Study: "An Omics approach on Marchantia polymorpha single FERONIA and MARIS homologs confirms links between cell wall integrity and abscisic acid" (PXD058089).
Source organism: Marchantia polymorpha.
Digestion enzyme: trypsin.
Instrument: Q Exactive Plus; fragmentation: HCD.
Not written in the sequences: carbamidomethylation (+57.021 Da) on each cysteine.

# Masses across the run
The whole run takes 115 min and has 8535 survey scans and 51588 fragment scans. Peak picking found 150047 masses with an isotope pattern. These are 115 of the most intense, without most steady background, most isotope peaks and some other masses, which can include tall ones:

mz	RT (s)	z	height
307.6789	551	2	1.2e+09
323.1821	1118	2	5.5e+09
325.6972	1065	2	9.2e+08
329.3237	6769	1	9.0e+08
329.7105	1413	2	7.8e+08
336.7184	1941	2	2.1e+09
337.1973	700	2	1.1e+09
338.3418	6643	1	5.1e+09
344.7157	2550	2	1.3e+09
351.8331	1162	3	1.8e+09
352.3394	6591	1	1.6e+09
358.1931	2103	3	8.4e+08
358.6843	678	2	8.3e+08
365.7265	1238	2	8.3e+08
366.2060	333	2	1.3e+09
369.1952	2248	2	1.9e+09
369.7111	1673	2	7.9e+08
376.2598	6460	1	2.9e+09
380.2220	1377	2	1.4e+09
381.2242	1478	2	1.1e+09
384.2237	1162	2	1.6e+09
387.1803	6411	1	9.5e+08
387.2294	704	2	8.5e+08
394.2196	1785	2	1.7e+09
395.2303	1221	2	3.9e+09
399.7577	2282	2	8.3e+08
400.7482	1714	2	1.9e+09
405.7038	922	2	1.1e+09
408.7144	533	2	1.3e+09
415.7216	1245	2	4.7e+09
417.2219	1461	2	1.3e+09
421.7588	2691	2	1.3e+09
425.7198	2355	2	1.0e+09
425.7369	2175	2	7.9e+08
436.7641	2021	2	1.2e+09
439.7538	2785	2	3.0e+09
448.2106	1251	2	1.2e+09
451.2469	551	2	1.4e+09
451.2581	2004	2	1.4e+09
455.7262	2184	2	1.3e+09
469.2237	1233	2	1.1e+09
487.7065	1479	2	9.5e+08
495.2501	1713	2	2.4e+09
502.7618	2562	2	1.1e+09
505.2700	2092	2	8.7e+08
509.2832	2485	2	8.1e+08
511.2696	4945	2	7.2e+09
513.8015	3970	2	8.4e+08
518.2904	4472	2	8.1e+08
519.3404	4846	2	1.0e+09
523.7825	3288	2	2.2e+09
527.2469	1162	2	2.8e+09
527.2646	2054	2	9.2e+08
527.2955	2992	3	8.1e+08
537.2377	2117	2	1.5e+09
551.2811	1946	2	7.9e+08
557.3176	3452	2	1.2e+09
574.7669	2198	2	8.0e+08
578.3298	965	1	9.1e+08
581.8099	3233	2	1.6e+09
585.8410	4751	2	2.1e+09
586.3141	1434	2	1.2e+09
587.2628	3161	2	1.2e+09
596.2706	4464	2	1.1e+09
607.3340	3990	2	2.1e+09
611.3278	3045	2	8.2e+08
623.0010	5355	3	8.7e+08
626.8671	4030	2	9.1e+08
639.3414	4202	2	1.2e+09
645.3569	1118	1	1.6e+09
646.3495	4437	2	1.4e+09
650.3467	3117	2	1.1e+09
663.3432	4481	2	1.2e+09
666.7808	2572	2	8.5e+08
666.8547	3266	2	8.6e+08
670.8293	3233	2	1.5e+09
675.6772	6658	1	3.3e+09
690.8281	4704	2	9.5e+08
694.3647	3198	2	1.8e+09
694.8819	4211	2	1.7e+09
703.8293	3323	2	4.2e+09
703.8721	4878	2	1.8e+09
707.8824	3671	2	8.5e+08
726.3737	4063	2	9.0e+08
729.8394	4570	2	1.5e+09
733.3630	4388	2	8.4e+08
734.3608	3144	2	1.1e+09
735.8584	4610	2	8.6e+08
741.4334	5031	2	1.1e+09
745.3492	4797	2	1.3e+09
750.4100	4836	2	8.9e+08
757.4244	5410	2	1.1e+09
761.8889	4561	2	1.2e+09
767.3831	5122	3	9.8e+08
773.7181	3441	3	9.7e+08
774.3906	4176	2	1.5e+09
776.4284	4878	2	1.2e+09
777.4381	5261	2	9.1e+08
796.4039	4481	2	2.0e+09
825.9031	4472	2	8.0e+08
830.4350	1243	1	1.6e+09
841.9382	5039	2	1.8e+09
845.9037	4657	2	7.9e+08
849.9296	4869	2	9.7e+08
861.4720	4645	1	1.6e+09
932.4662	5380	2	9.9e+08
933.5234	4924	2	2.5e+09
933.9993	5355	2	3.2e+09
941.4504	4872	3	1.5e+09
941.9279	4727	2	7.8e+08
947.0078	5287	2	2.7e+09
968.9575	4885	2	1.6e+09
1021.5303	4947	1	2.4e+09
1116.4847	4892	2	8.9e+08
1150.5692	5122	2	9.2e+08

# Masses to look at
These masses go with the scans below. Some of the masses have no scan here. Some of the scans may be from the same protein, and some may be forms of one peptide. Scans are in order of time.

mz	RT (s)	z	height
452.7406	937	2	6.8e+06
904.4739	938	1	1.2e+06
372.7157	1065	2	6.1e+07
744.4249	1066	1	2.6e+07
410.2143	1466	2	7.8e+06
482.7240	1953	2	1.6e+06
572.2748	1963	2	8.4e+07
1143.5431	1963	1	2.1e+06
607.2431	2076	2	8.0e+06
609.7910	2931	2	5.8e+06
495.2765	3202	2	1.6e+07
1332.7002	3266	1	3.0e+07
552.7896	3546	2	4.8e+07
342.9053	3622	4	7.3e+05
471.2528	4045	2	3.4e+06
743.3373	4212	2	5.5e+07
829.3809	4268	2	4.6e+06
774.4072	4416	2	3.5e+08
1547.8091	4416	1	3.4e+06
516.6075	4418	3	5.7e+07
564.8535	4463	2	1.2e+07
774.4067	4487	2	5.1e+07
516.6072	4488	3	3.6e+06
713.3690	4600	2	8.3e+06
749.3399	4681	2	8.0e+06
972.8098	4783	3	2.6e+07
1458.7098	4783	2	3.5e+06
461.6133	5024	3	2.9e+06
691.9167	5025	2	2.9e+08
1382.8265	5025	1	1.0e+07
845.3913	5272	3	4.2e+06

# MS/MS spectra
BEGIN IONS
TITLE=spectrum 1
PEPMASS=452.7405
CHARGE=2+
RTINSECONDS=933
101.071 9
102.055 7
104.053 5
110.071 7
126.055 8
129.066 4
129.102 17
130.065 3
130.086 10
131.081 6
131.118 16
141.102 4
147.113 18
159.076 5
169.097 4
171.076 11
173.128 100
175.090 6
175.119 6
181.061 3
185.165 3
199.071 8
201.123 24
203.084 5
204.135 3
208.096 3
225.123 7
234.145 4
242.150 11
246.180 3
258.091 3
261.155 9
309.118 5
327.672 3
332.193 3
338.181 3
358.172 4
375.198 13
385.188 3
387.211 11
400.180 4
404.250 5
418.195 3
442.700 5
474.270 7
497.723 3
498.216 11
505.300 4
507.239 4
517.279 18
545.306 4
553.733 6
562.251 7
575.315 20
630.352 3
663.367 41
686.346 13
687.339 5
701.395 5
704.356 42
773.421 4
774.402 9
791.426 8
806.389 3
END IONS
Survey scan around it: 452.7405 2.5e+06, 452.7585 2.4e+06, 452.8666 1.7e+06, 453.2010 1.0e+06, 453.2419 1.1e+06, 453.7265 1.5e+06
Best hit: SLETVNGGK - confident, 99%
Protein: Sec16 Sec23-binding domain-containing protein (Mp_7g09730, A0AAF6BXV6)
Fragment ions:
y1 147.113
y2 204.135
y3 261.155
y4 375.198
y5 474.270
y6 575.315
y7 704.356
b2 201.123
y1-H2O 129.102
y1-NH3 130.086
y4-NH3 358.172
y7-H2O 686.346
a2 173.128
immonium E 102.055
Probably co-isolated: IQSATSAVK, 2+, precursor 452.76. Ions: b2 242.150, y2 246.180, y4 404.250, y5 505.300, y7 663.367, y8 791.426

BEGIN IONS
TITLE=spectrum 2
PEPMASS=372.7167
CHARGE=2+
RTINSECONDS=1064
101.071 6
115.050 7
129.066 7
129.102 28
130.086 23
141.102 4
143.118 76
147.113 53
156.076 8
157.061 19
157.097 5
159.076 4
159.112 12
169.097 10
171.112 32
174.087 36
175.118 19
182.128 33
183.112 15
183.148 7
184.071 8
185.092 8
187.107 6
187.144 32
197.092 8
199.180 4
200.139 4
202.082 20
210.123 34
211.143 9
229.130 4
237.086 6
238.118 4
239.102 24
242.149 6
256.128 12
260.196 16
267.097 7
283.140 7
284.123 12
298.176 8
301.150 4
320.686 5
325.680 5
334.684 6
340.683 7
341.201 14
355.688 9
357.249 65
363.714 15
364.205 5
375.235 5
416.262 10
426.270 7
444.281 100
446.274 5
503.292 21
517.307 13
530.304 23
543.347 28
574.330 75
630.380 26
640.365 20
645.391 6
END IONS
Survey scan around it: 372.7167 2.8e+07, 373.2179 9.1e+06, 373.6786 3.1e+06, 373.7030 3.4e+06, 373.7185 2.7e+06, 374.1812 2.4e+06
Best hit: NSVSPLK - confident, 99%
Protein: Sec16 Sec23-binding domain-containing protein (Mp_7g09730, A0AAF6BXV6)
Fragment ions:
y1 147.113
y2 260.196
y3 357.249
y4 444.281
y5 543.347
y6 630.380
b2 202.082
b3 301.150
y1-H2O 129.102
y1-NH3 130.086
y4-H2O 426.270
b2-H2O 184.071
b3-H2O 283.140
b3-NH3 284.123
a2 174.087
precursor-H2O^2 363.714
precursor-NH3^2 364.205
internal SPL 298.176

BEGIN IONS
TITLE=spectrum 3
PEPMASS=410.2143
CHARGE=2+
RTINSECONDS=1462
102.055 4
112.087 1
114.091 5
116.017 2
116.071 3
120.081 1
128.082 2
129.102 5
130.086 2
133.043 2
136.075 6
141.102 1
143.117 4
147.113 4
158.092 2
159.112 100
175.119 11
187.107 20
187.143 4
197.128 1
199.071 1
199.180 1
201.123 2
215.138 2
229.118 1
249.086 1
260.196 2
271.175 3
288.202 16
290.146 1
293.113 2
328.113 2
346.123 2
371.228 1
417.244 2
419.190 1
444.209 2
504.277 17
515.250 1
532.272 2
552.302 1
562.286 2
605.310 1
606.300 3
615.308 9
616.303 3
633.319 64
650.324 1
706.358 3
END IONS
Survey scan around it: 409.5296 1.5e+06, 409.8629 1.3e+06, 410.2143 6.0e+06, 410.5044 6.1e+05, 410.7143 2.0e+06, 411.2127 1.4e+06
Best hit: SVESEIR - confident, 99%
Protein: procollagen-proline 4-dioxygenase (Mp_3g01840, A0AAF6AWF8)
Fragment ions:
y1 175.119
y2 288.202
y3 417.244
y4 504.277
y5 633.319
b2 187.107
y1-NH3 158.092
y2-NH3 271.175
y5-H2O 615.308
a2 159.112
internal VE-CO 201.123
internal VE 229.118
internal ESE-H2O 328.113
internal ESE 346.123
immonium E 102.055
immonium R-NH3 112.087

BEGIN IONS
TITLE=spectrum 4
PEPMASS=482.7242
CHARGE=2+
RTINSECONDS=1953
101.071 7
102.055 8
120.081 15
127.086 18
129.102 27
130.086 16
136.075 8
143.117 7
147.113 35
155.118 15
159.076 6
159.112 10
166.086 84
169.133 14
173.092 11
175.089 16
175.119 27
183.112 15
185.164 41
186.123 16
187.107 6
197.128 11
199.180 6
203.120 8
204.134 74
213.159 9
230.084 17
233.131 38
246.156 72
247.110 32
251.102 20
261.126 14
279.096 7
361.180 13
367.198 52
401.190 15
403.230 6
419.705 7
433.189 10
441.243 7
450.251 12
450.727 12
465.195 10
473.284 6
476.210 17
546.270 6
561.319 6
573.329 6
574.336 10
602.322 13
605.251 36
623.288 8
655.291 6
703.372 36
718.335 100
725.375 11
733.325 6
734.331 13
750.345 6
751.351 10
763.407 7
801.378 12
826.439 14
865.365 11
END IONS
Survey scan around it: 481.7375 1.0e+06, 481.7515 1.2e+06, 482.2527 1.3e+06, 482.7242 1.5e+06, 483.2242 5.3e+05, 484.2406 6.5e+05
Best hit: VM[+15.9949]LEDDAR - confident, 99%
Protein: Sec16 Sec23-binding domain-containing protein (Mp_7g09730, A0AAF6BXV6)
Fragment ions:
y1 175.119
y2 246.156
y3 361.180
y4 476.210
y5 605.251
y6 718.335
y7 865.365
y7^2 433.189
b2 247.110
y7-CH4SO^2 401.190
b2-CH4SO 183.112
b6-CH4SO 655.291
precursor-CH4SO^2 450.727
immonium E 102.055

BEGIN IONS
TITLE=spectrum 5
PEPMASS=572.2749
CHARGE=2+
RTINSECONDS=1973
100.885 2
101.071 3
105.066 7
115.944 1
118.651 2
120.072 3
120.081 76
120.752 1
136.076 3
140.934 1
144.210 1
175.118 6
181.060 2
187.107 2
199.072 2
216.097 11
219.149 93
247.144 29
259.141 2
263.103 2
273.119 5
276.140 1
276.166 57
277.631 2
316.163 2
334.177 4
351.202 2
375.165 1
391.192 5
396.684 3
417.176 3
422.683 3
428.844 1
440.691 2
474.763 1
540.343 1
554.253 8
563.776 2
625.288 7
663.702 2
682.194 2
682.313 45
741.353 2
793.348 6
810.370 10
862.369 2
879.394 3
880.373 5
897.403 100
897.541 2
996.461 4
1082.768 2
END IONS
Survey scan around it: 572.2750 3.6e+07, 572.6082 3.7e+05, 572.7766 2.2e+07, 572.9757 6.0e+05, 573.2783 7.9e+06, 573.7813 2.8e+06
Best hit: FVSQGAYDTR - confident, 99%
Protein: Vacuolar proton pump subunit B (Mp_5g10970, A0AAF6BH44)
Fragment ions:
y1 175.118
y2 276.166
y3 391.192
y4 554.253
y5 625.288
y6 682.313
y7 810.370
y8 897.403
b2 247.144
b3 334.177
y2-NH3 259.141
y7-NH3 793.348
y7-H2O^2 396.684
y8-H2O 879.394
y8-NH3 880.373
y8-NH3^2 440.691
b3-H2O 316.163
a2 219.149
internal VS 187.107
internal SQ 216.097
internal SQG 273.119
immonium Q 101.071
immonium F 120.081
immonium Y 136.076

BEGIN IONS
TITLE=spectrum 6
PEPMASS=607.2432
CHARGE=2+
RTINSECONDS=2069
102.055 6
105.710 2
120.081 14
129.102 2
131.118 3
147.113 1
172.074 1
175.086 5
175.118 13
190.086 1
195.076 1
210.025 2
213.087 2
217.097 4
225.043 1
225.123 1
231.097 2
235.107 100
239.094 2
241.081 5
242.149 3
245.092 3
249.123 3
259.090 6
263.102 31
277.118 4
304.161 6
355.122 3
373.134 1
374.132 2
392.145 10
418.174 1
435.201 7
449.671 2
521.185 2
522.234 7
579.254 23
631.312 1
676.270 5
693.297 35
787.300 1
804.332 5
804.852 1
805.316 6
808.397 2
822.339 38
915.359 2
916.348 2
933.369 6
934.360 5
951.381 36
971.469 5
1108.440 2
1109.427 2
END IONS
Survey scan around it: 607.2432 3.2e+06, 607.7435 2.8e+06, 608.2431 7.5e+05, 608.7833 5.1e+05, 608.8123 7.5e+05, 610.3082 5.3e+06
Best hit: DFEENGSMER - confident, 99%
Protein: Vacuolar proton pump subunit B (Mp_5g10970, A0AAF6BH44)
Fragment ions:
y1 175.118
y2 304.161
y3 435.201
y4 522.234
y5 579.254
y6 693.297
y7 822.339
y8 951.381
b2 263.102
b3 392.145
b4 521.185
y3-NH3 418.174
y6-NH3 676.270
y7-H2O 804.332
y7-NH3 805.316
y8-H2O 933.369
y8-NH3 934.360
b2-H2O 245.092
b3-H2O 374.132
a2 235.107
internal EE-CO 231.097
internal EE-H2O 241.081
internal FE-CO 249.123
internal EE 259.090
internal FE 277.118
internal EEN-H2O 355.122
internal EEN 373.134
immonium E 102.055
immonium F 120.081

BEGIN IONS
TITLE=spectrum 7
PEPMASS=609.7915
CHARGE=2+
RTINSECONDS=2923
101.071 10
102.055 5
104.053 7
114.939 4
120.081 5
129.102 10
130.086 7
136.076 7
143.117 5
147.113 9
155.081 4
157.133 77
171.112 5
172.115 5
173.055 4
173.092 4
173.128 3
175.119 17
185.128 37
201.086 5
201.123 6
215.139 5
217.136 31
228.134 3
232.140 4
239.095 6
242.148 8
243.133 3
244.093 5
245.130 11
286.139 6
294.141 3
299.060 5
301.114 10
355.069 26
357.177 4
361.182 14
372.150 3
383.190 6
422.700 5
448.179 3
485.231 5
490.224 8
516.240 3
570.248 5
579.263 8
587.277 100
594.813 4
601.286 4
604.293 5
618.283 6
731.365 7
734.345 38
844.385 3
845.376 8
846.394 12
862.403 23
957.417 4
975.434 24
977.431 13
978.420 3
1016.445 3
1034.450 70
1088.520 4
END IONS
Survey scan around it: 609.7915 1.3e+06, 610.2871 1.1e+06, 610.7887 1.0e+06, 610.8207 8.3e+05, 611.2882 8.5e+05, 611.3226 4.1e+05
Best hit: ALGDQFPEGER - confident, 99%
Protein: ubiquitinyl hydrolase 1 (AXG93_4368s1150, A0A176W0E8)
Fragment ions:
y1 175.119
y3 361.182
y4 490.224
y5 587.277
y5^2 294.141
y6 734.345
y7 862.403
y8 977.431
y9 1034.450
b2 185.128
b3 242.148
b4 357.177
b5 485.231
y5-NH3 570.248
y7-H2O 844.385
y7-NH3 845.376
y7-H2O^2 422.700
y9-H2O 1016.445
a2 157.133
internal LG-CO 143.117
internal LG 171.112
internal GD 173.055
internal DQ 244.093
internal FP 245.130
internal LGD 286.139
internal GDQ 301.114
internal GDQF 448.179
immonium Q 101.071
immonium E 102.055
immonium F 120.081

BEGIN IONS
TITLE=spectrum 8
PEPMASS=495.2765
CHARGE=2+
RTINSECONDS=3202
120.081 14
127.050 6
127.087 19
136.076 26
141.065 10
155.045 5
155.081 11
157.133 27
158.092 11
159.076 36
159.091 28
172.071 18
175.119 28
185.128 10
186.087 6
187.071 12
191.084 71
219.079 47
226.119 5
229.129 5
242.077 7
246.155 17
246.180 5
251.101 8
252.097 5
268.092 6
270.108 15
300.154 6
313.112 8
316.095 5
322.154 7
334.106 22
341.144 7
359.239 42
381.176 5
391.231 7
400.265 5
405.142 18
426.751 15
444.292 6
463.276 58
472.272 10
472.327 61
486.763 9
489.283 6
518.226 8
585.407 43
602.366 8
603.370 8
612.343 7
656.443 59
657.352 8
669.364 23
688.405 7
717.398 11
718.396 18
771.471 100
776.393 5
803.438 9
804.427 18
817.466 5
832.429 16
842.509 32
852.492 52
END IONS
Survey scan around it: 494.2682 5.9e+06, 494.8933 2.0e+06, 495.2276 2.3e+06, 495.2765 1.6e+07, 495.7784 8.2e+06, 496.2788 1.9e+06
Best hit: M[+15.9949]ADALIIAR - confident, 99%
Protein: Sec16 Sec23-binding domain-containing protein (Mp_7g09730, A0AAF6BXV6)
Fragment ions:
y1 175.119
y2 246.155
y3 359.239
y4 472.327
y5 585.407
y6 656.443
y7 771.471
y8 842.509
b2 219.079
b3 334.106
b4 405.142
b5 518.226
y1-NH3 158.092
y2-NH3 229.129
b2-CH4SO 155.081
b3-CH4SO 270.108
b3-H2O 316.095
b4-CH4SO 341.144
a2 191.084
precursor-CH4SO^2 463.276
precursor-NH3^2 486.763
internal AL-CO 157.133
internal AD-CO 159.076
internal AL 185.128
internal AD 187.071
internal DAL 300.154

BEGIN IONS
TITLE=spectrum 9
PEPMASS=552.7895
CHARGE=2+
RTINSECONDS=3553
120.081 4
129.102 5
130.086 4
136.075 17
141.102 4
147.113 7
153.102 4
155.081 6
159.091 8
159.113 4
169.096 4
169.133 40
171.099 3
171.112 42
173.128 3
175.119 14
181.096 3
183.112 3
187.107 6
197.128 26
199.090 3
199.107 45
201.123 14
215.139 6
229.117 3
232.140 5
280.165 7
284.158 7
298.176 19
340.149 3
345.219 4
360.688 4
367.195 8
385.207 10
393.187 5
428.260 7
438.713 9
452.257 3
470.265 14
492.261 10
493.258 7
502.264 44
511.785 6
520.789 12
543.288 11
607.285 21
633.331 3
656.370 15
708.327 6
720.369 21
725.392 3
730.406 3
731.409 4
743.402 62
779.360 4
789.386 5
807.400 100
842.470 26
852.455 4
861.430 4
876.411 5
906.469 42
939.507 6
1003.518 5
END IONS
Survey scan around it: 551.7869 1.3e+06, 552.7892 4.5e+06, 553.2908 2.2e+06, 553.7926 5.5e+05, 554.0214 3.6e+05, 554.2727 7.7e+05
Best hit: TPVSLDM[+15.9949]LGR - confident, 99%
Protein: Vacuolar proton pump subunit B (Mp_5g10970, A0AAF6BH44)
Fragment ions:
y1 175.119
y2 232.140
y4 492.261
y5 607.285
y6 720.369
y6^2 360.688
y7 807.400
y8 906.469
y9 1003.518
y9^2 502.264
b2 199.107
b3 298.176
b4 385.207
y4-CH4SO 428.260
y5-CH4SO 543.288
y6-CH4SO 656.370
y7-CH4SO 743.402
y7-H2O 789.386
y8-CH4SO 842.470
y9-CH4SO^2 470.265
y9-H2O^2 493.258
b2-H2O 181.096
b3-H2O 280.165
b4-H2O 367.195
a2 171.112
precursor-CH4SO^2 520.789
internal VS-CO 159.113
internal VS-H2O 169.096
internal PV-CO 169.133
internal SL-CO 173.128
internal SL-H2O 183.112
internal VS 187.107
internal PV 197.128
internal SL 201.123
internal LD 229.117
internal PVS 284.158

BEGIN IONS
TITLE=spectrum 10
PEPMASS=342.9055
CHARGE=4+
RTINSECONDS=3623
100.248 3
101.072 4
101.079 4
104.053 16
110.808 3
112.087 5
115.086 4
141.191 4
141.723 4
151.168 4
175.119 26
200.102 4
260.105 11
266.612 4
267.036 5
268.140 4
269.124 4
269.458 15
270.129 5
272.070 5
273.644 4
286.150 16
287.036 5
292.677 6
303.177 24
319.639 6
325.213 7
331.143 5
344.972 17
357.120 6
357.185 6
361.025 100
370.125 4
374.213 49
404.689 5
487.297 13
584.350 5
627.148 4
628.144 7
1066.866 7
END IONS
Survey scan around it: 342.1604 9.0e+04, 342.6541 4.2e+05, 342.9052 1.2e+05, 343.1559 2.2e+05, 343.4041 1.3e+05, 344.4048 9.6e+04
Best hit: no peptide assigned

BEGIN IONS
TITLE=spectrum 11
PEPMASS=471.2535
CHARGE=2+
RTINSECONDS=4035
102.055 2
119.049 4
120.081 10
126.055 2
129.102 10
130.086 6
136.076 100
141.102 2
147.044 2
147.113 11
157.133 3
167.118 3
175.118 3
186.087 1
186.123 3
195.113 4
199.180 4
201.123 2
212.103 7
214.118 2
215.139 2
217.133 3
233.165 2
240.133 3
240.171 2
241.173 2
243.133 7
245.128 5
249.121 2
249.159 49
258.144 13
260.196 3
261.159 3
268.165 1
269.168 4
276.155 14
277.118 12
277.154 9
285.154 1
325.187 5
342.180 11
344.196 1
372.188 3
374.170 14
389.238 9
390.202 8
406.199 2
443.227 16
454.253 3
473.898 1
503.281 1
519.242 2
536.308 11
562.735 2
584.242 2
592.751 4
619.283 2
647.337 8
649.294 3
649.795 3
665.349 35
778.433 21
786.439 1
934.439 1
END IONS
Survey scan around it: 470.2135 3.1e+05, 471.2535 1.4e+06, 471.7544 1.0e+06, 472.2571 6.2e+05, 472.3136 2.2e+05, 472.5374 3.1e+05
Best hit: YLEFIEK - tentative, 50% or YLEFLEK - tentative, 50%
Protein: Vacuolar proton pump subunit B (Mp_5g10970, A0AAF6BH44)
Fragment ions, assuming the first:
y1 147.113
y2 276.155
y3 389.238
y4 536.308
y5 665.349
y6 778.433
b2 277.154
b3 406.199
y1-H2O 129.102
y1-NH3 130.086
y2-H2O 258.144
y5-H2O 647.337
a2 249.159
internal LE-CO 215.139
internal FI-CO 233.165
internal LE 243.133
internal EF-CO 249.121
internal FI 261.159
internal EF 277.118
internal LEF-H2O 372.188
internal LEF 390.202
internal EFIE 519.242
immonium E 102.055
immonium F 120.081
immonium Y 136.076

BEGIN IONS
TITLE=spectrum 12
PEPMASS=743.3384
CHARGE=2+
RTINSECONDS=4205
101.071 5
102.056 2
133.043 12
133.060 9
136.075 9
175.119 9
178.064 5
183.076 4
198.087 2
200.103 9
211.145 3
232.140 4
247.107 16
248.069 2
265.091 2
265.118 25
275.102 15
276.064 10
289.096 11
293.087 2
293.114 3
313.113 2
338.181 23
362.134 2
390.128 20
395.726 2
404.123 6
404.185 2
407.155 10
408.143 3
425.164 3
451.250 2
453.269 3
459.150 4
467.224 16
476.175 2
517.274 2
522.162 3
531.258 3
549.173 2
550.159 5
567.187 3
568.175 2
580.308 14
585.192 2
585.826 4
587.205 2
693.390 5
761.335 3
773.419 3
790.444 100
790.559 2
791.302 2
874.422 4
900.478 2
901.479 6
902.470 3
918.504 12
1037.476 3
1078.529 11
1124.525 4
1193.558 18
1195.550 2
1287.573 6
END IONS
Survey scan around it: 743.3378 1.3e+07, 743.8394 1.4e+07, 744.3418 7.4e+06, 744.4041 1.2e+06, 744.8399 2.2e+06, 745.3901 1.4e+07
Best hit: EYDCQPLLEYR - confident, 99%
Protein: Vacuolar proton pump subunit B (Mp_5g10970, A0AAF6BH44)
Fragment ions:
y1 175.119
y2 338.181
y3 467.224
y4 580.308
y5 693.390
y6 790.444
y6^2 395.726
y7 918.504
y8 1078.529
y9 1193.558
b2 293.114
b3 408.143
b4 568.175
y6-NH3 773.419
y7-NH3 901.479
y8-NH3^2 531.258
b2-H2O 275.102
b3-H2O 390.128
b4-H2O 550.159
a1 102.056
a2 265.118
internal PL 211.145
internal DC-CO 248.069
internal DC 276.064
internal CQ 289.096
internal DCQ 404.123
internal PLLE 453.269
internal YDCQ 567.187
immonium Q 101.071
immonium C(cam) 133.043
immonium Y 136.075

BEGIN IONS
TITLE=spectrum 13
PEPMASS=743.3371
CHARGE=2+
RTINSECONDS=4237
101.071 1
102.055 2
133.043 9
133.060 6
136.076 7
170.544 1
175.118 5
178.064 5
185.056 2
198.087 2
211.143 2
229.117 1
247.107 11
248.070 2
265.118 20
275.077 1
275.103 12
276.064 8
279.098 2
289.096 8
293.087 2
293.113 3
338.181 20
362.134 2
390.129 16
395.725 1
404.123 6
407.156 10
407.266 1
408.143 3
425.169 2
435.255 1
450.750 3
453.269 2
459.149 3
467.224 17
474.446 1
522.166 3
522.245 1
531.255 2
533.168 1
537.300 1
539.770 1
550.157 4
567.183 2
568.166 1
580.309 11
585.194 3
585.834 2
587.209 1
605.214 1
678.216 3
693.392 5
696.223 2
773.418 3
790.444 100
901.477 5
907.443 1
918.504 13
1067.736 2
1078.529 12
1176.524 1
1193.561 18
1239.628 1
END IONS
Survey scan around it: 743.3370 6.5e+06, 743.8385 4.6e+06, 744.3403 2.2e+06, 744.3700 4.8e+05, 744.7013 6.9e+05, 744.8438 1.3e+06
Same precursor as scan 12. The peaks in common include that scan's y3, y4, y5, y6, y6^2, y7, y8 and y9.
Best hit: EYDCQPLLEYR - confident, 99%
Protein: Vacuolar proton pump subunit B (Mp_5g10970, A0AAF6BH44)
Fragment ions:
y1 175.118
y2 338.181
y3 467.224
y4 580.309
y5 693.392
y6 790.444
y6^2 395.725
y7 918.504
y8 1078.529
y8^2 539.770
y9 1193.561
b2 293.113
b3 408.143
b4 568.166
b5 696.223
y6-NH3 773.418
y7-NH3 901.477
y7-H2O^2 450.750
y8-NH3^2 531.255
y9-NH3 1176.524
b2-H2O 275.103
b3-H2O 390.129
b4-H2O 550.157
b5-H2O 678.216
a1 102.055
a2 265.118
internal PL 211.143
internal DC-CO 248.070
internal DC 276.064
internal YD 279.098
internal CQ 289.096
internal DCQ 404.123
internal PLLE 453.269
internal YDCQ 567.183
immonium Q 101.071
immonium C(cam) 133.043
immonium Y 136.076

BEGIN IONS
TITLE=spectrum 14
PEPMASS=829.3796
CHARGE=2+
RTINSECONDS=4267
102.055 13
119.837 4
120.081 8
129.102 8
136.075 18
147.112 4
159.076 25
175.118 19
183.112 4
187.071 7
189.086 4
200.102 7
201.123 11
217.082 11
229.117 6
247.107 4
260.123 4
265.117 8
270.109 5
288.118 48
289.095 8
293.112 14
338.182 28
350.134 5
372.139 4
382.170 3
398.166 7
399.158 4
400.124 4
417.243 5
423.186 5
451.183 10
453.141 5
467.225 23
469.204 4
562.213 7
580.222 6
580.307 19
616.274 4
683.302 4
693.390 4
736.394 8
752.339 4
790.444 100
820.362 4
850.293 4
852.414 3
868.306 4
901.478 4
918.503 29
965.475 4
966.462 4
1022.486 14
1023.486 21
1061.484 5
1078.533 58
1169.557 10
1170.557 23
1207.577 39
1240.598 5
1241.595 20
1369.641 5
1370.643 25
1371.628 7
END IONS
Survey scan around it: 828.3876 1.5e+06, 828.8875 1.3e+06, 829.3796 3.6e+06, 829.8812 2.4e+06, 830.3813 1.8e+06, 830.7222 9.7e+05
Best hit: TGEYECQPLLEYR - confident, 99%
Protein: a variant or close relative of Vacuolar proton pump subunit B (Mp_5g10970, A0AAF6BH44)
Fragment ions:
y1 175.118
y2 338.182
y3 467.225
y4 580.307
y5 693.390
y6 790.444
y7 918.503
y8 1078.533
y9 1207.577
y10 1370.643
b2 159.076
b3 288.118
b4 451.183
b5 580.222
b7 868.306
y7-NH3 901.478
b3-H2O 270.109
b5-H2O 562.213
b7-H2O 850.293
a3 260.123
a4 423.186
internal GE 187.071
internal EY-CO 265.117
internal CQ 289.095
internal EY 293.112
internal GEY 350.134
internal YEC 453.141
immonium E 102.055
immonium Y 136.075
Probably co-isolated: SEAGAAFGNDGVYLER, 2+, precursor 828.39. Ions: b2 217.082, y3 417.243, y6 736.394, y9 1022.486, y10 1169.557, y11 1240.598

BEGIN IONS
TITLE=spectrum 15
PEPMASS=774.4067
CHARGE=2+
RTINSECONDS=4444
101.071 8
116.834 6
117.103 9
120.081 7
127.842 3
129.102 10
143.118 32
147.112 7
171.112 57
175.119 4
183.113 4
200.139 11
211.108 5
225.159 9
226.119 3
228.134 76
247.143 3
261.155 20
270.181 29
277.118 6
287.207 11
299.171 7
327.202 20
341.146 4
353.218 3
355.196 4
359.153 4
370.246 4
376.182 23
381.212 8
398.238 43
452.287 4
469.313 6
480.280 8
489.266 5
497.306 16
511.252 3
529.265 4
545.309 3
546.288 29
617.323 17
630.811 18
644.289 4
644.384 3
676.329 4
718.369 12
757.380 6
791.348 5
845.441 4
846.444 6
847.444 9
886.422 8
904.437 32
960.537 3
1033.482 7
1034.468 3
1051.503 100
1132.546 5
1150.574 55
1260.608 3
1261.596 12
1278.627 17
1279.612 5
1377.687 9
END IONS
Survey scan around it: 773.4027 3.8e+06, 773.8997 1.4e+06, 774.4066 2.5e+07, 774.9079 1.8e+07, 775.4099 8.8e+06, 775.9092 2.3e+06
Best hit: AVVQVFEGTAGIDNK - confident, 99%
Protein: Vacuolar proton pump subunit B (Mp_5g10970, A0AAF6BH44)
Fragment ions:
y1 147.112
y2 261.155
y3 376.182
y4 489.266
y5 546.288
y6 617.323
y7 718.369
y9 904.437
y10 1051.503
y11 1150.574
y12 1278.627
y13 1377.687
b2 171.112
b3 270.181
b4 398.238
b5 497.306
y1-H2O 129.102
y3-NH3 359.153
y5-NH3 529.265
y8-H2O 757.380
y9-H2O 886.422
y10-NH3 1034.468
y12-H2O 1260.608
y12-NH3 1261.596
y12-H2O^2 630.811
b4-NH3 381.212
b5-NH3 480.280
a2 143.118
a4 370.246
a5 469.313
internal VQ-CO 200.139
internal VQ 228.134
internal VF 247.143
internal FE 277.118
internal VVQ 327.202
immonium Q 101.071
immonium F 120.081

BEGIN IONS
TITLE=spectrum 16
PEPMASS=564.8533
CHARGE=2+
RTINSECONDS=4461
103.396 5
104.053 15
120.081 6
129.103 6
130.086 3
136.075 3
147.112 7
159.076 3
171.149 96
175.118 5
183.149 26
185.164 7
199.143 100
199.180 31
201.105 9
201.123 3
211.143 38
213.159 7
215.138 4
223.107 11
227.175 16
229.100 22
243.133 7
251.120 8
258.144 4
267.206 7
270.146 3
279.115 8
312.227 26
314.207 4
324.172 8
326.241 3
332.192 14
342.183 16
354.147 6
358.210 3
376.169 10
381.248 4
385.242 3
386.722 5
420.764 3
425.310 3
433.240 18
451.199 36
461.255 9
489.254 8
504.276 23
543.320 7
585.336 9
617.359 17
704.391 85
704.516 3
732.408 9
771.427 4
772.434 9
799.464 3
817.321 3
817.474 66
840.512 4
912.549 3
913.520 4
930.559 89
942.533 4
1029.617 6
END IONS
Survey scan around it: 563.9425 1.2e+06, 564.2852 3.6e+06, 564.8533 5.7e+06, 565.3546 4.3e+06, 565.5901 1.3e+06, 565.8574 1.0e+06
Best hit: VVILSLATGQK - confident, 99%
Protein: Sec16 Sec23-binding domain-containing protein (Mp_7g09730, A0AAF6BXV6)
Fragment ions:
y1 147.112
y3 332.192
y4 433.240
y5 504.276
y6 617.359
y7 704.391
y8 817.474
y9 930.559
y10 1029.617
b2 199.143
b3 312.227
b4 425.310
y1-H2O 129.103
y1-NH3 130.086
y2-NH3 258.144
y8-H2O 799.464
y9-H2O 912.549
a2 171.149
internal TG 159.076
internal VI-CO 185.164
internal IL-CO 199.180
internal LS 201.123
internal VI 213.159
internal IL 227.175
internal ILS 314.207
internal VIL 326.241
internal LSLA 385.242

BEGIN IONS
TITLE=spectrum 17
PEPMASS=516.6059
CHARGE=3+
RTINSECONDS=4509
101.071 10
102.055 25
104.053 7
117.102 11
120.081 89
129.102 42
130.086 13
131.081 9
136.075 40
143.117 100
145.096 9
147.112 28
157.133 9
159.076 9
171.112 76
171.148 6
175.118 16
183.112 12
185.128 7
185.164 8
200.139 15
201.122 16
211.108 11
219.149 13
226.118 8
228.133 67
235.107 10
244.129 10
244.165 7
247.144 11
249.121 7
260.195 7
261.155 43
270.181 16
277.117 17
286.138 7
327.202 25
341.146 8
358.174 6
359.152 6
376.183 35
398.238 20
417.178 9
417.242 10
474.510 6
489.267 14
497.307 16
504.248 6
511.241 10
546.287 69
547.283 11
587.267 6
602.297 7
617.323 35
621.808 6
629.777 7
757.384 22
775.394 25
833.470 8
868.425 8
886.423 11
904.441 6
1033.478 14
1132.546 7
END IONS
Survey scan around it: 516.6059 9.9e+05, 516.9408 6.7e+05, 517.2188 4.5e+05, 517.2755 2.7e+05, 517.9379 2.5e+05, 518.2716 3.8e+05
Same neutral mass as scan 15, at another charge. The peaks in common include scan 15's b5, y1, y2, y3, y4, y5, y6 and y9.
Best hit: AVVQVFEGTAGIDNK - confident, 99%
Protein: Vacuolar proton pump subunit B (Mp_5g10970, A0AAF6BH44)
Fragment ions:
y1 147.112
y2 261.155
y2^2 131.081
y3 376.183
y4 489.267
y5 546.287
y6 617.323
y8 775.394
y9 904.441
b2 171.112
b3 270.181
b4 398.238
b5 497.307
y1-H2O 129.102
y1-NH3 130.086
y2-NH3 244.129
y3-H2O 358.174
y3-NH3 359.152
y8-H2O 757.384
y9-H2O 886.423
y11-H2O 1132.546
a2 143.117
internal GT 159.076
internal VQ-CO 200.139
internal VF-CO 219.149
internal VQ 228.133
internal VF 247.144
internal FE-CO 249.121
internal FE 277.117
internal GID 286.138
internal VVQ 327.202
internal QVFE 504.248
immonium Q 101.071
immonium E 102.055
immonium F 120.081

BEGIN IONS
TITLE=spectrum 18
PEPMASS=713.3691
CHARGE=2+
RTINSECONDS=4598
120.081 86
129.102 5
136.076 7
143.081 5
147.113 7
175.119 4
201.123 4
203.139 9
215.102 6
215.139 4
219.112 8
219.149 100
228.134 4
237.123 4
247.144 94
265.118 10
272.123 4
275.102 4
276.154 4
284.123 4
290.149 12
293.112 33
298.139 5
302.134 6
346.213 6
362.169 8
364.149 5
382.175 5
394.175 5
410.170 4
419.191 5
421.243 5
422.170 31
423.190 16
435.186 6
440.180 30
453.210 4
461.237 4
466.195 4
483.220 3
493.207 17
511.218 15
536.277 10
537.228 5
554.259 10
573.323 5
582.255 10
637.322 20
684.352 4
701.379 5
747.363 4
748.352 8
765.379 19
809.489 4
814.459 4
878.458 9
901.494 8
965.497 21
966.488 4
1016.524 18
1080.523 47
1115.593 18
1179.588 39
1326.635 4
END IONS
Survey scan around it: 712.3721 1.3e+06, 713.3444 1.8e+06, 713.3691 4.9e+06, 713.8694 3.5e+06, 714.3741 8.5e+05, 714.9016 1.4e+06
Best hit: VFVDSLQTLM[+15.9949]EK - confident, 99%
Protein: Sec16 Sec23-binding domain-containing protein (Mp_7g09730, A0AAF6BXV6)
Fragment ions:
y1 147.113
y2 276.154
y3 423.190
y4 536.277
y5 637.322
y6 765.379
y7 878.458
y8 965.497
y9 1080.523
y10 1179.588
b2 247.144
b3 346.213
b4 461.237
y1-H2O 129.102
y5-CH4SO 573.323
y6-CH4SO 701.379
y6-H2O 747.363
y6-NH3 748.352
y8-CH4SO 901.494
y9-CH4SO 1016.524
y10-CH4SO 1115.593
a2 219.149
internal SL 201.123
internal VD 215.102
internal TL 215.139
internal VDS-H2O 284.123
internal VDS 302.134
internal FVD 362.169
immonium F 120.081

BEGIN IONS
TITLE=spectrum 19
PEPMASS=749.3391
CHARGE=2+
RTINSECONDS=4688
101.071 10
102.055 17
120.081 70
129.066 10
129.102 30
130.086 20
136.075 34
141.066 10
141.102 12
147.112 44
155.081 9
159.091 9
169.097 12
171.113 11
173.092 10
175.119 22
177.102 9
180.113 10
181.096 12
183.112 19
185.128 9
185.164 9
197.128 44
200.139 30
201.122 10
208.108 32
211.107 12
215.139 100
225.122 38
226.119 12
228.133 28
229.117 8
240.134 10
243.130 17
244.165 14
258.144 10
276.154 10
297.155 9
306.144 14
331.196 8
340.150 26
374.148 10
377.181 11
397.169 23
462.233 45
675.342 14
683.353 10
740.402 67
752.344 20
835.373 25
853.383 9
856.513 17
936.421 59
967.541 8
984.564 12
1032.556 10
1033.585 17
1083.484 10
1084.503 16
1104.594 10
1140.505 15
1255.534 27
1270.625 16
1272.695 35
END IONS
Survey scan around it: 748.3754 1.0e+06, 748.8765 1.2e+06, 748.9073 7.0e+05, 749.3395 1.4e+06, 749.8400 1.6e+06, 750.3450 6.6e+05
Best hit: ELDGFTCNVWEK - confident, 99%
Protein: Uncharacterized protein (Mp_4g01960, A0AAF6B5C8)
Fragment ions:
y1 147.112
y2 276.154
y3 462.233
y5 675.342
y6 835.373
y7 936.421
y8 1083.484
y9 1140.505
y10 1255.534
b2 243.130
y1-H2O 129.102
y1-NH3 130.086
y2-H2O 258.144
b2-H2O 225.122
b3-H2O 340.150
b4-H2O 397.169
a1 102.055
a2 215.139
internal LD-CO 201.122
internal LD 229.117
internal GFT 306.144
internal CNV 374.148
immonium F 120.081
immonium W 159.091

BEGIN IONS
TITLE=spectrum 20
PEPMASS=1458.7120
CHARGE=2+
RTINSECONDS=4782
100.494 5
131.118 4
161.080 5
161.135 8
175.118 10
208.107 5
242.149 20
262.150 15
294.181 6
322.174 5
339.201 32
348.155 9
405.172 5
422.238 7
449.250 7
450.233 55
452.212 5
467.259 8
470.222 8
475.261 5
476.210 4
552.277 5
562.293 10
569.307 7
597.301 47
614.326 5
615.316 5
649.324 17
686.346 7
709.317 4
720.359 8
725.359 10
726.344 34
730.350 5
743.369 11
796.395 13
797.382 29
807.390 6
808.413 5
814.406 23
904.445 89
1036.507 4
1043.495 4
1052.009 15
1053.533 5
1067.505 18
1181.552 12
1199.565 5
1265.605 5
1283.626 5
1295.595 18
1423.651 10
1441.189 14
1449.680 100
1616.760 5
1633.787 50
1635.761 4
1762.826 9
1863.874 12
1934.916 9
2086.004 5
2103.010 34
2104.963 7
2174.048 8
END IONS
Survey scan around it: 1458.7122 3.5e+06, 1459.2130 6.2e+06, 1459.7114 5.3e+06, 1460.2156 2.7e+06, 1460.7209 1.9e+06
Best hit: QPLQFEAPAATEPLQNNYPSASSNVSR - confident, 99%
Protein: Sec16 Sec23-binding domain-containing protein (Mp_7g09730, A0AAF6BXV6)
Fragment ions:
y1 175.118
y2 262.150
y4 475.261
y5 562.293
y6 649.324
y7 720.359
y8 807.390
y9 904.445
y10 1067.505
y11 1181.552
y12 1295.595
y13 1423.651
y15 1633.787
y16 1762.826
y17 1863.874
y18 1934.916
y20 2103.010
y20^2 1052.009
y21 2174.048
b3 339.201
b4 467.259
b5 614.326
b6 743.369
b7 814.406
b10 1053.533
b12 1283.626
y15-NH3 1616.760
y20-NH3^2 1043.495
b2-H2O 208.107
b3-NH3 322.174
b4-H2O 449.250
b4-NH3 450.233
b5-NH3 597.301
b6-H2O 725.359
b6-NH3 726.344
b7-H2O 796.395
b7-NH3 797.382
b10-NH3 1036.507
b12-H2O 1265.605
internal LQ 242.149
internal FEA 348.155
internal QFE 405.172
internal PAATE 470.222
internal QFEA 476.210
internal PLQFE 615.316
internal PLQFEA 686.346
internal PLQNNY 730.350

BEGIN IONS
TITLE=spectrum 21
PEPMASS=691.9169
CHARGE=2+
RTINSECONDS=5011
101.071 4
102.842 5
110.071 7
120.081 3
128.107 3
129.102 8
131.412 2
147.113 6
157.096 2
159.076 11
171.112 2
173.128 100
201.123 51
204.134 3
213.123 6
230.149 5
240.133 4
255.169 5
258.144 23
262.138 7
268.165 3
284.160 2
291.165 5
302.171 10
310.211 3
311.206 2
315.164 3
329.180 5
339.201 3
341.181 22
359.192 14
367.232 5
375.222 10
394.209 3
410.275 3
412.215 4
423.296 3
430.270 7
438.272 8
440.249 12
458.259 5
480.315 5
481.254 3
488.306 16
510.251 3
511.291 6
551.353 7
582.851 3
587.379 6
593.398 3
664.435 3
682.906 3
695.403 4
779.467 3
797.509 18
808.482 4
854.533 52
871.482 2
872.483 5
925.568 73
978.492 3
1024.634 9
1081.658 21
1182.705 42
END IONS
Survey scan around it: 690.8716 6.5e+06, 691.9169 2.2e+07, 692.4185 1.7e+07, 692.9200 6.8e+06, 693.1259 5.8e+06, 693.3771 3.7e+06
Best hit: TVTGVAGPLVILDK - confident, 99%
Protein: Vacuolar proton pump subunit B (Mp_5g10970, A0AAF6BH44)
Fragment ions:
y1 147.113
y2 262.138
y3 375.222
y4 488.306
y5 587.379
y7 797.509
y8 854.533
y9 925.568
y10 1024.634
y11 1081.658
y12 1182.705
b2 201.123
b3 302.171
b4 359.192
b5 458.259
y1-H2O 129.102
y12-H2O^2 582.851
b3-H2O 284.160
b4-H2O 341.181
b5-H2O 440.249
b6-H2O 511.291
a2 173.128
precursor-H2O^2 682.906
internal GV 157.096
internal TG 159.076
internal VA 171.112
internal VTG-H2O 240.133
internal VTG 258.144
internal GPL 268.165
internal PLV 310.211
internal TGVA 329.180
internal AGPL 339.201
internal GPLV 367.232
internal PLVI 423.296

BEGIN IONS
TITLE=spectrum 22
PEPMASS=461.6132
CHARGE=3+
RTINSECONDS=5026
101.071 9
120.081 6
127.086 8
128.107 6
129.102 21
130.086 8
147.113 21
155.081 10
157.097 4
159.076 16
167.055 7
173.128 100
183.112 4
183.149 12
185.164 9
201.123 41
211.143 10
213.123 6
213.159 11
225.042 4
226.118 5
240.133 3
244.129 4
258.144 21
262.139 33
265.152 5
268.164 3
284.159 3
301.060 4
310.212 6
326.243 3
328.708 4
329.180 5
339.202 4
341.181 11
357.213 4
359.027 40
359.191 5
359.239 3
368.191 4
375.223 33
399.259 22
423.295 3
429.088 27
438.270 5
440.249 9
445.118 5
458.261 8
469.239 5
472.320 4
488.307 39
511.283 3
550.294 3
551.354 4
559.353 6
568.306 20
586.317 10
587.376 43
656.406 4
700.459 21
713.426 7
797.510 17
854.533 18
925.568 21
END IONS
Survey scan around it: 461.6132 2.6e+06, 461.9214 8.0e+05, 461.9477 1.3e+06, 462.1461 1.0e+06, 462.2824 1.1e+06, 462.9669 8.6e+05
Same neutral mass as scan 21, at another charge and at about the same time. Shared peaks include scan 21's y1, y2, y3, y4, y5, y7, y8 and y9.
Best hit: TVTGVAGPLVILDK - confident, 99%
Protein: Vacuolar proton pump subunit B (Mp_5g10970, A0AAF6BH44)
Fragment ions:
y1 147.113
y2 262.139
y3 375.223
y4 488.307
y5 587.376
y6 700.459
y7 797.510
y7^2 399.259
y8 854.533
y9 925.568
b2 201.123
b4 359.191
b5 458.261
b7 586.317
y1-H2O 129.102
y1-NH3 130.086
y2-H2O 244.129
y3-H2O 357.213
b2-H2O 183.112
b3-H2O 284.159
b4-H2O 341.181
b5-H2O 440.249
b6-H2O 511.283
b7-H2O 568.306
a2 173.128
internal GP-CO 127.086
internal GP 155.081
internal GV 157.097
internal TG 159.076
internal PL-CO 183.149
internal LV-CO 185.164
internal PL 211.143
internal LV 213.159
internal AGP 226.118
internal VTG-H2O 240.133
internal VTG 258.144
internal GPL 268.164
internal PLV 310.212
internal LVI 326.243
internal TGVA 329.180
internal AGPL 339.202
internal PLVI 423.295

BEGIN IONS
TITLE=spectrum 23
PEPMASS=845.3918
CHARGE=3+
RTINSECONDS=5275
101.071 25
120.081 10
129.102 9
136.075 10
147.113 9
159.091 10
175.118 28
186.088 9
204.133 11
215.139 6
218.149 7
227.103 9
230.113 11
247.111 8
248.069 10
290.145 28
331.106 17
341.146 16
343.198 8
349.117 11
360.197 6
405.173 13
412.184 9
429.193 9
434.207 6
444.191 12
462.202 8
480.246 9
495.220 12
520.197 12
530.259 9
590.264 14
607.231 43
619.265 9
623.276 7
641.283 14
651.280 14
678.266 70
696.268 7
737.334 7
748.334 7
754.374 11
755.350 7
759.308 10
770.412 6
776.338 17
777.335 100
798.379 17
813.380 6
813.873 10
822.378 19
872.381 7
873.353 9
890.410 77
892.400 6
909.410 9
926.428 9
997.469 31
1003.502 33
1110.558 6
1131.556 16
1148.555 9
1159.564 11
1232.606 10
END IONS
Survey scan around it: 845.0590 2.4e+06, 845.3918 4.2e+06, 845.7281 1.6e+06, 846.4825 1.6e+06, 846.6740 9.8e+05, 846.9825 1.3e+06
Best hit: CSTLQWNPENATQLIVASDDDR with an M+1 precursor - confident, 99%
Protein: Sec16 Sec23-binding domain-containing protein (Mp_7g09730, A0AAF6BXV6)
Fragment ions:
y1 175.118
y2 290.145
y3 405.173
y4 520.197
y5 607.231
y6 678.266
y7 777.335
y8 890.410
y9 1003.502
y10 1131.556
y11 1232.606
b2 248.069
b3 349.117
b4 462.202
b5 590.264
b6 776.338
b3-H2O 331.106
b4-H2O 444.191
b6-NH3 759.308
b7-NH3 873.353
a4 434.207
internal NA 186.088
internal TL 215.139
internal PE 227.103
internal TQ 230.113
internal NPE 341.146
internal TLQ 343.198
internal PENA 412.184
internal PENATQ 641.283
immonium Q 101.071
immonium W 159.091

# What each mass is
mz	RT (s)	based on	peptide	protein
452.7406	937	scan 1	SLETVNGGK	Sec16 Sec23-binding domain-containing protein (A0AAF6BXV6)
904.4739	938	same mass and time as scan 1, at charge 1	SLETVNGGK	Sec16 Sec23-binding domain-containing protein (A0AAF6BXV6)
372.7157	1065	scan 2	NSVSPLK	Sec16 Sec23-binding domain-containing protein (A0AAF6BXV6)
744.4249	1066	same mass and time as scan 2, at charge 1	NSVSPLK	Sec16 Sec23-binding domain-containing protein (A0AAF6BXV6)
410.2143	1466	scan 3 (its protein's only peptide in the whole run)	SVESEIR	procollagen-proline 4-dioxygenase (A0AAF6AWF8) (rests on one peptide)
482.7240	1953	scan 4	VM[+15.9949]LEDDAR	Sec16 Sec23-binding domain-containing protein (A0AAF6BXV6)
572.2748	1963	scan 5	FVSQGAYDTR	Vacuolar proton pump subunit B (A0AAF6BH44)
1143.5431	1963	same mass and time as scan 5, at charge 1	FVSQGAYDTR	Vacuolar proton pump subunit B (A0AAF6BH44)
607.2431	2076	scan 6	DFEENGSMER	Vacuolar proton pump subunit B (A0AAF6BH44)
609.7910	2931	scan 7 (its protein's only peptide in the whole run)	ALGDQFPEGER	ubiquitinyl hydrolase 1 (A0A176W0E8) (rests on one peptide)
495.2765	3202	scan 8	M[+15.9949]ADALIIAR	Sec16 Sec23-binding domain-containing protein (A0AAF6BXV6)
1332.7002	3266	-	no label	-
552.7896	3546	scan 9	TPVSLDM[+15.9949]LGR	Vacuolar proton pump subunit B (A0AAF6BH44)
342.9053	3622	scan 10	no label	-
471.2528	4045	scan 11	YLEFIEK (I or L uncertain)	Vacuolar proton pump subunit B (A0AAF6BH44)
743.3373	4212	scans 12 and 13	EYDCQPLLEYR	Vacuolar proton pump subunit B (A0AAF6BH44)
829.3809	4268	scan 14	TGEYECQPLLEYR	a variant or close relative of Vacuolar proton pump subunit B (A0AAF6BH44)
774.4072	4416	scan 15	AVVQVFEGTAGIDNK	Vacuolar proton pump subunit B (A0AAF6BH44)
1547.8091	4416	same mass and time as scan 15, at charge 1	AVVQVFEGTAGIDNK	Vacuolar proton pump subunit B (A0AAF6BH44)
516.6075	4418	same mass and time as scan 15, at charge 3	AVVQVFEGTAGIDNK	Vacuolar proton pump subunit B (A0AAF6BH44)
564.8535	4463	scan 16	VVILSLATGQK	Sec16 Sec23-binding domain-containing protein (A0AAF6BXV6)
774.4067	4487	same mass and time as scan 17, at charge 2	AVVQVFEGTAGIDNK	Vacuolar proton pump subunit B (A0AAF6BH44)
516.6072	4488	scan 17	AVVQVFEGTAGIDNK	Vacuolar proton pump subunit B (A0AAF6BH44)
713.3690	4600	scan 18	VFVDSLQTLM[+15.9949]EK	Sec16 Sec23-binding domain-containing protein (A0AAF6BXV6)
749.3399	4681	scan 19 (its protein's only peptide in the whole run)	ELDGFTCNVWEK	Uncharacterized protein (A0AAF6B5C8) (rests on one peptide)
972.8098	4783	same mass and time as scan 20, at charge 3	QPLQFEAPAATEPLQNNYPSASSNVSR	Sec16 Sec23-binding domain-containing protein (A0AAF6BXV6)
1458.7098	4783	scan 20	QPLQFEAPAATEPLQNNYPSASSNVSR	Sec16 Sec23-binding domain-containing protein (A0AAF6BXV6)
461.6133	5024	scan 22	TVTGVAGPLVILDK	Vacuolar proton pump subunit B (A0AAF6BH44)
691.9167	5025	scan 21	TVTGVAGPLVILDK	Vacuolar proton pump subunit B (A0AAF6BH44)
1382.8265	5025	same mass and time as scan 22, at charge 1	TVTGVAGPLVILDK	Vacuolar proton pump subunit B (A0AAF6BH44)
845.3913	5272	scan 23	CSTLQWNPENATQLIVASDDDR with an M+1 precursor	Sec16 Sec23-binding domain-containing protein (A0AAF6BXV6)

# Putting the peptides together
- Scans 1, 2, 4, 8, 16, 18, 20 and 23: 8 peptides of Sec16 Sec23-binding domain-containing protein (Mp_7g09730, A0AAF6BXV6). These scans cover residues 220-241, 252-258, 458-465, 606-614, 716-747 and 817-843 of its 1165 residues.
- Scans 5, 6, 9, 11, 12, 13, 14, 15, 17, 21 and 22: 8 peptides of Vacuolar proton pump subunit B (Mp_5g10970, A0AAF6BH44) or of its close relatives.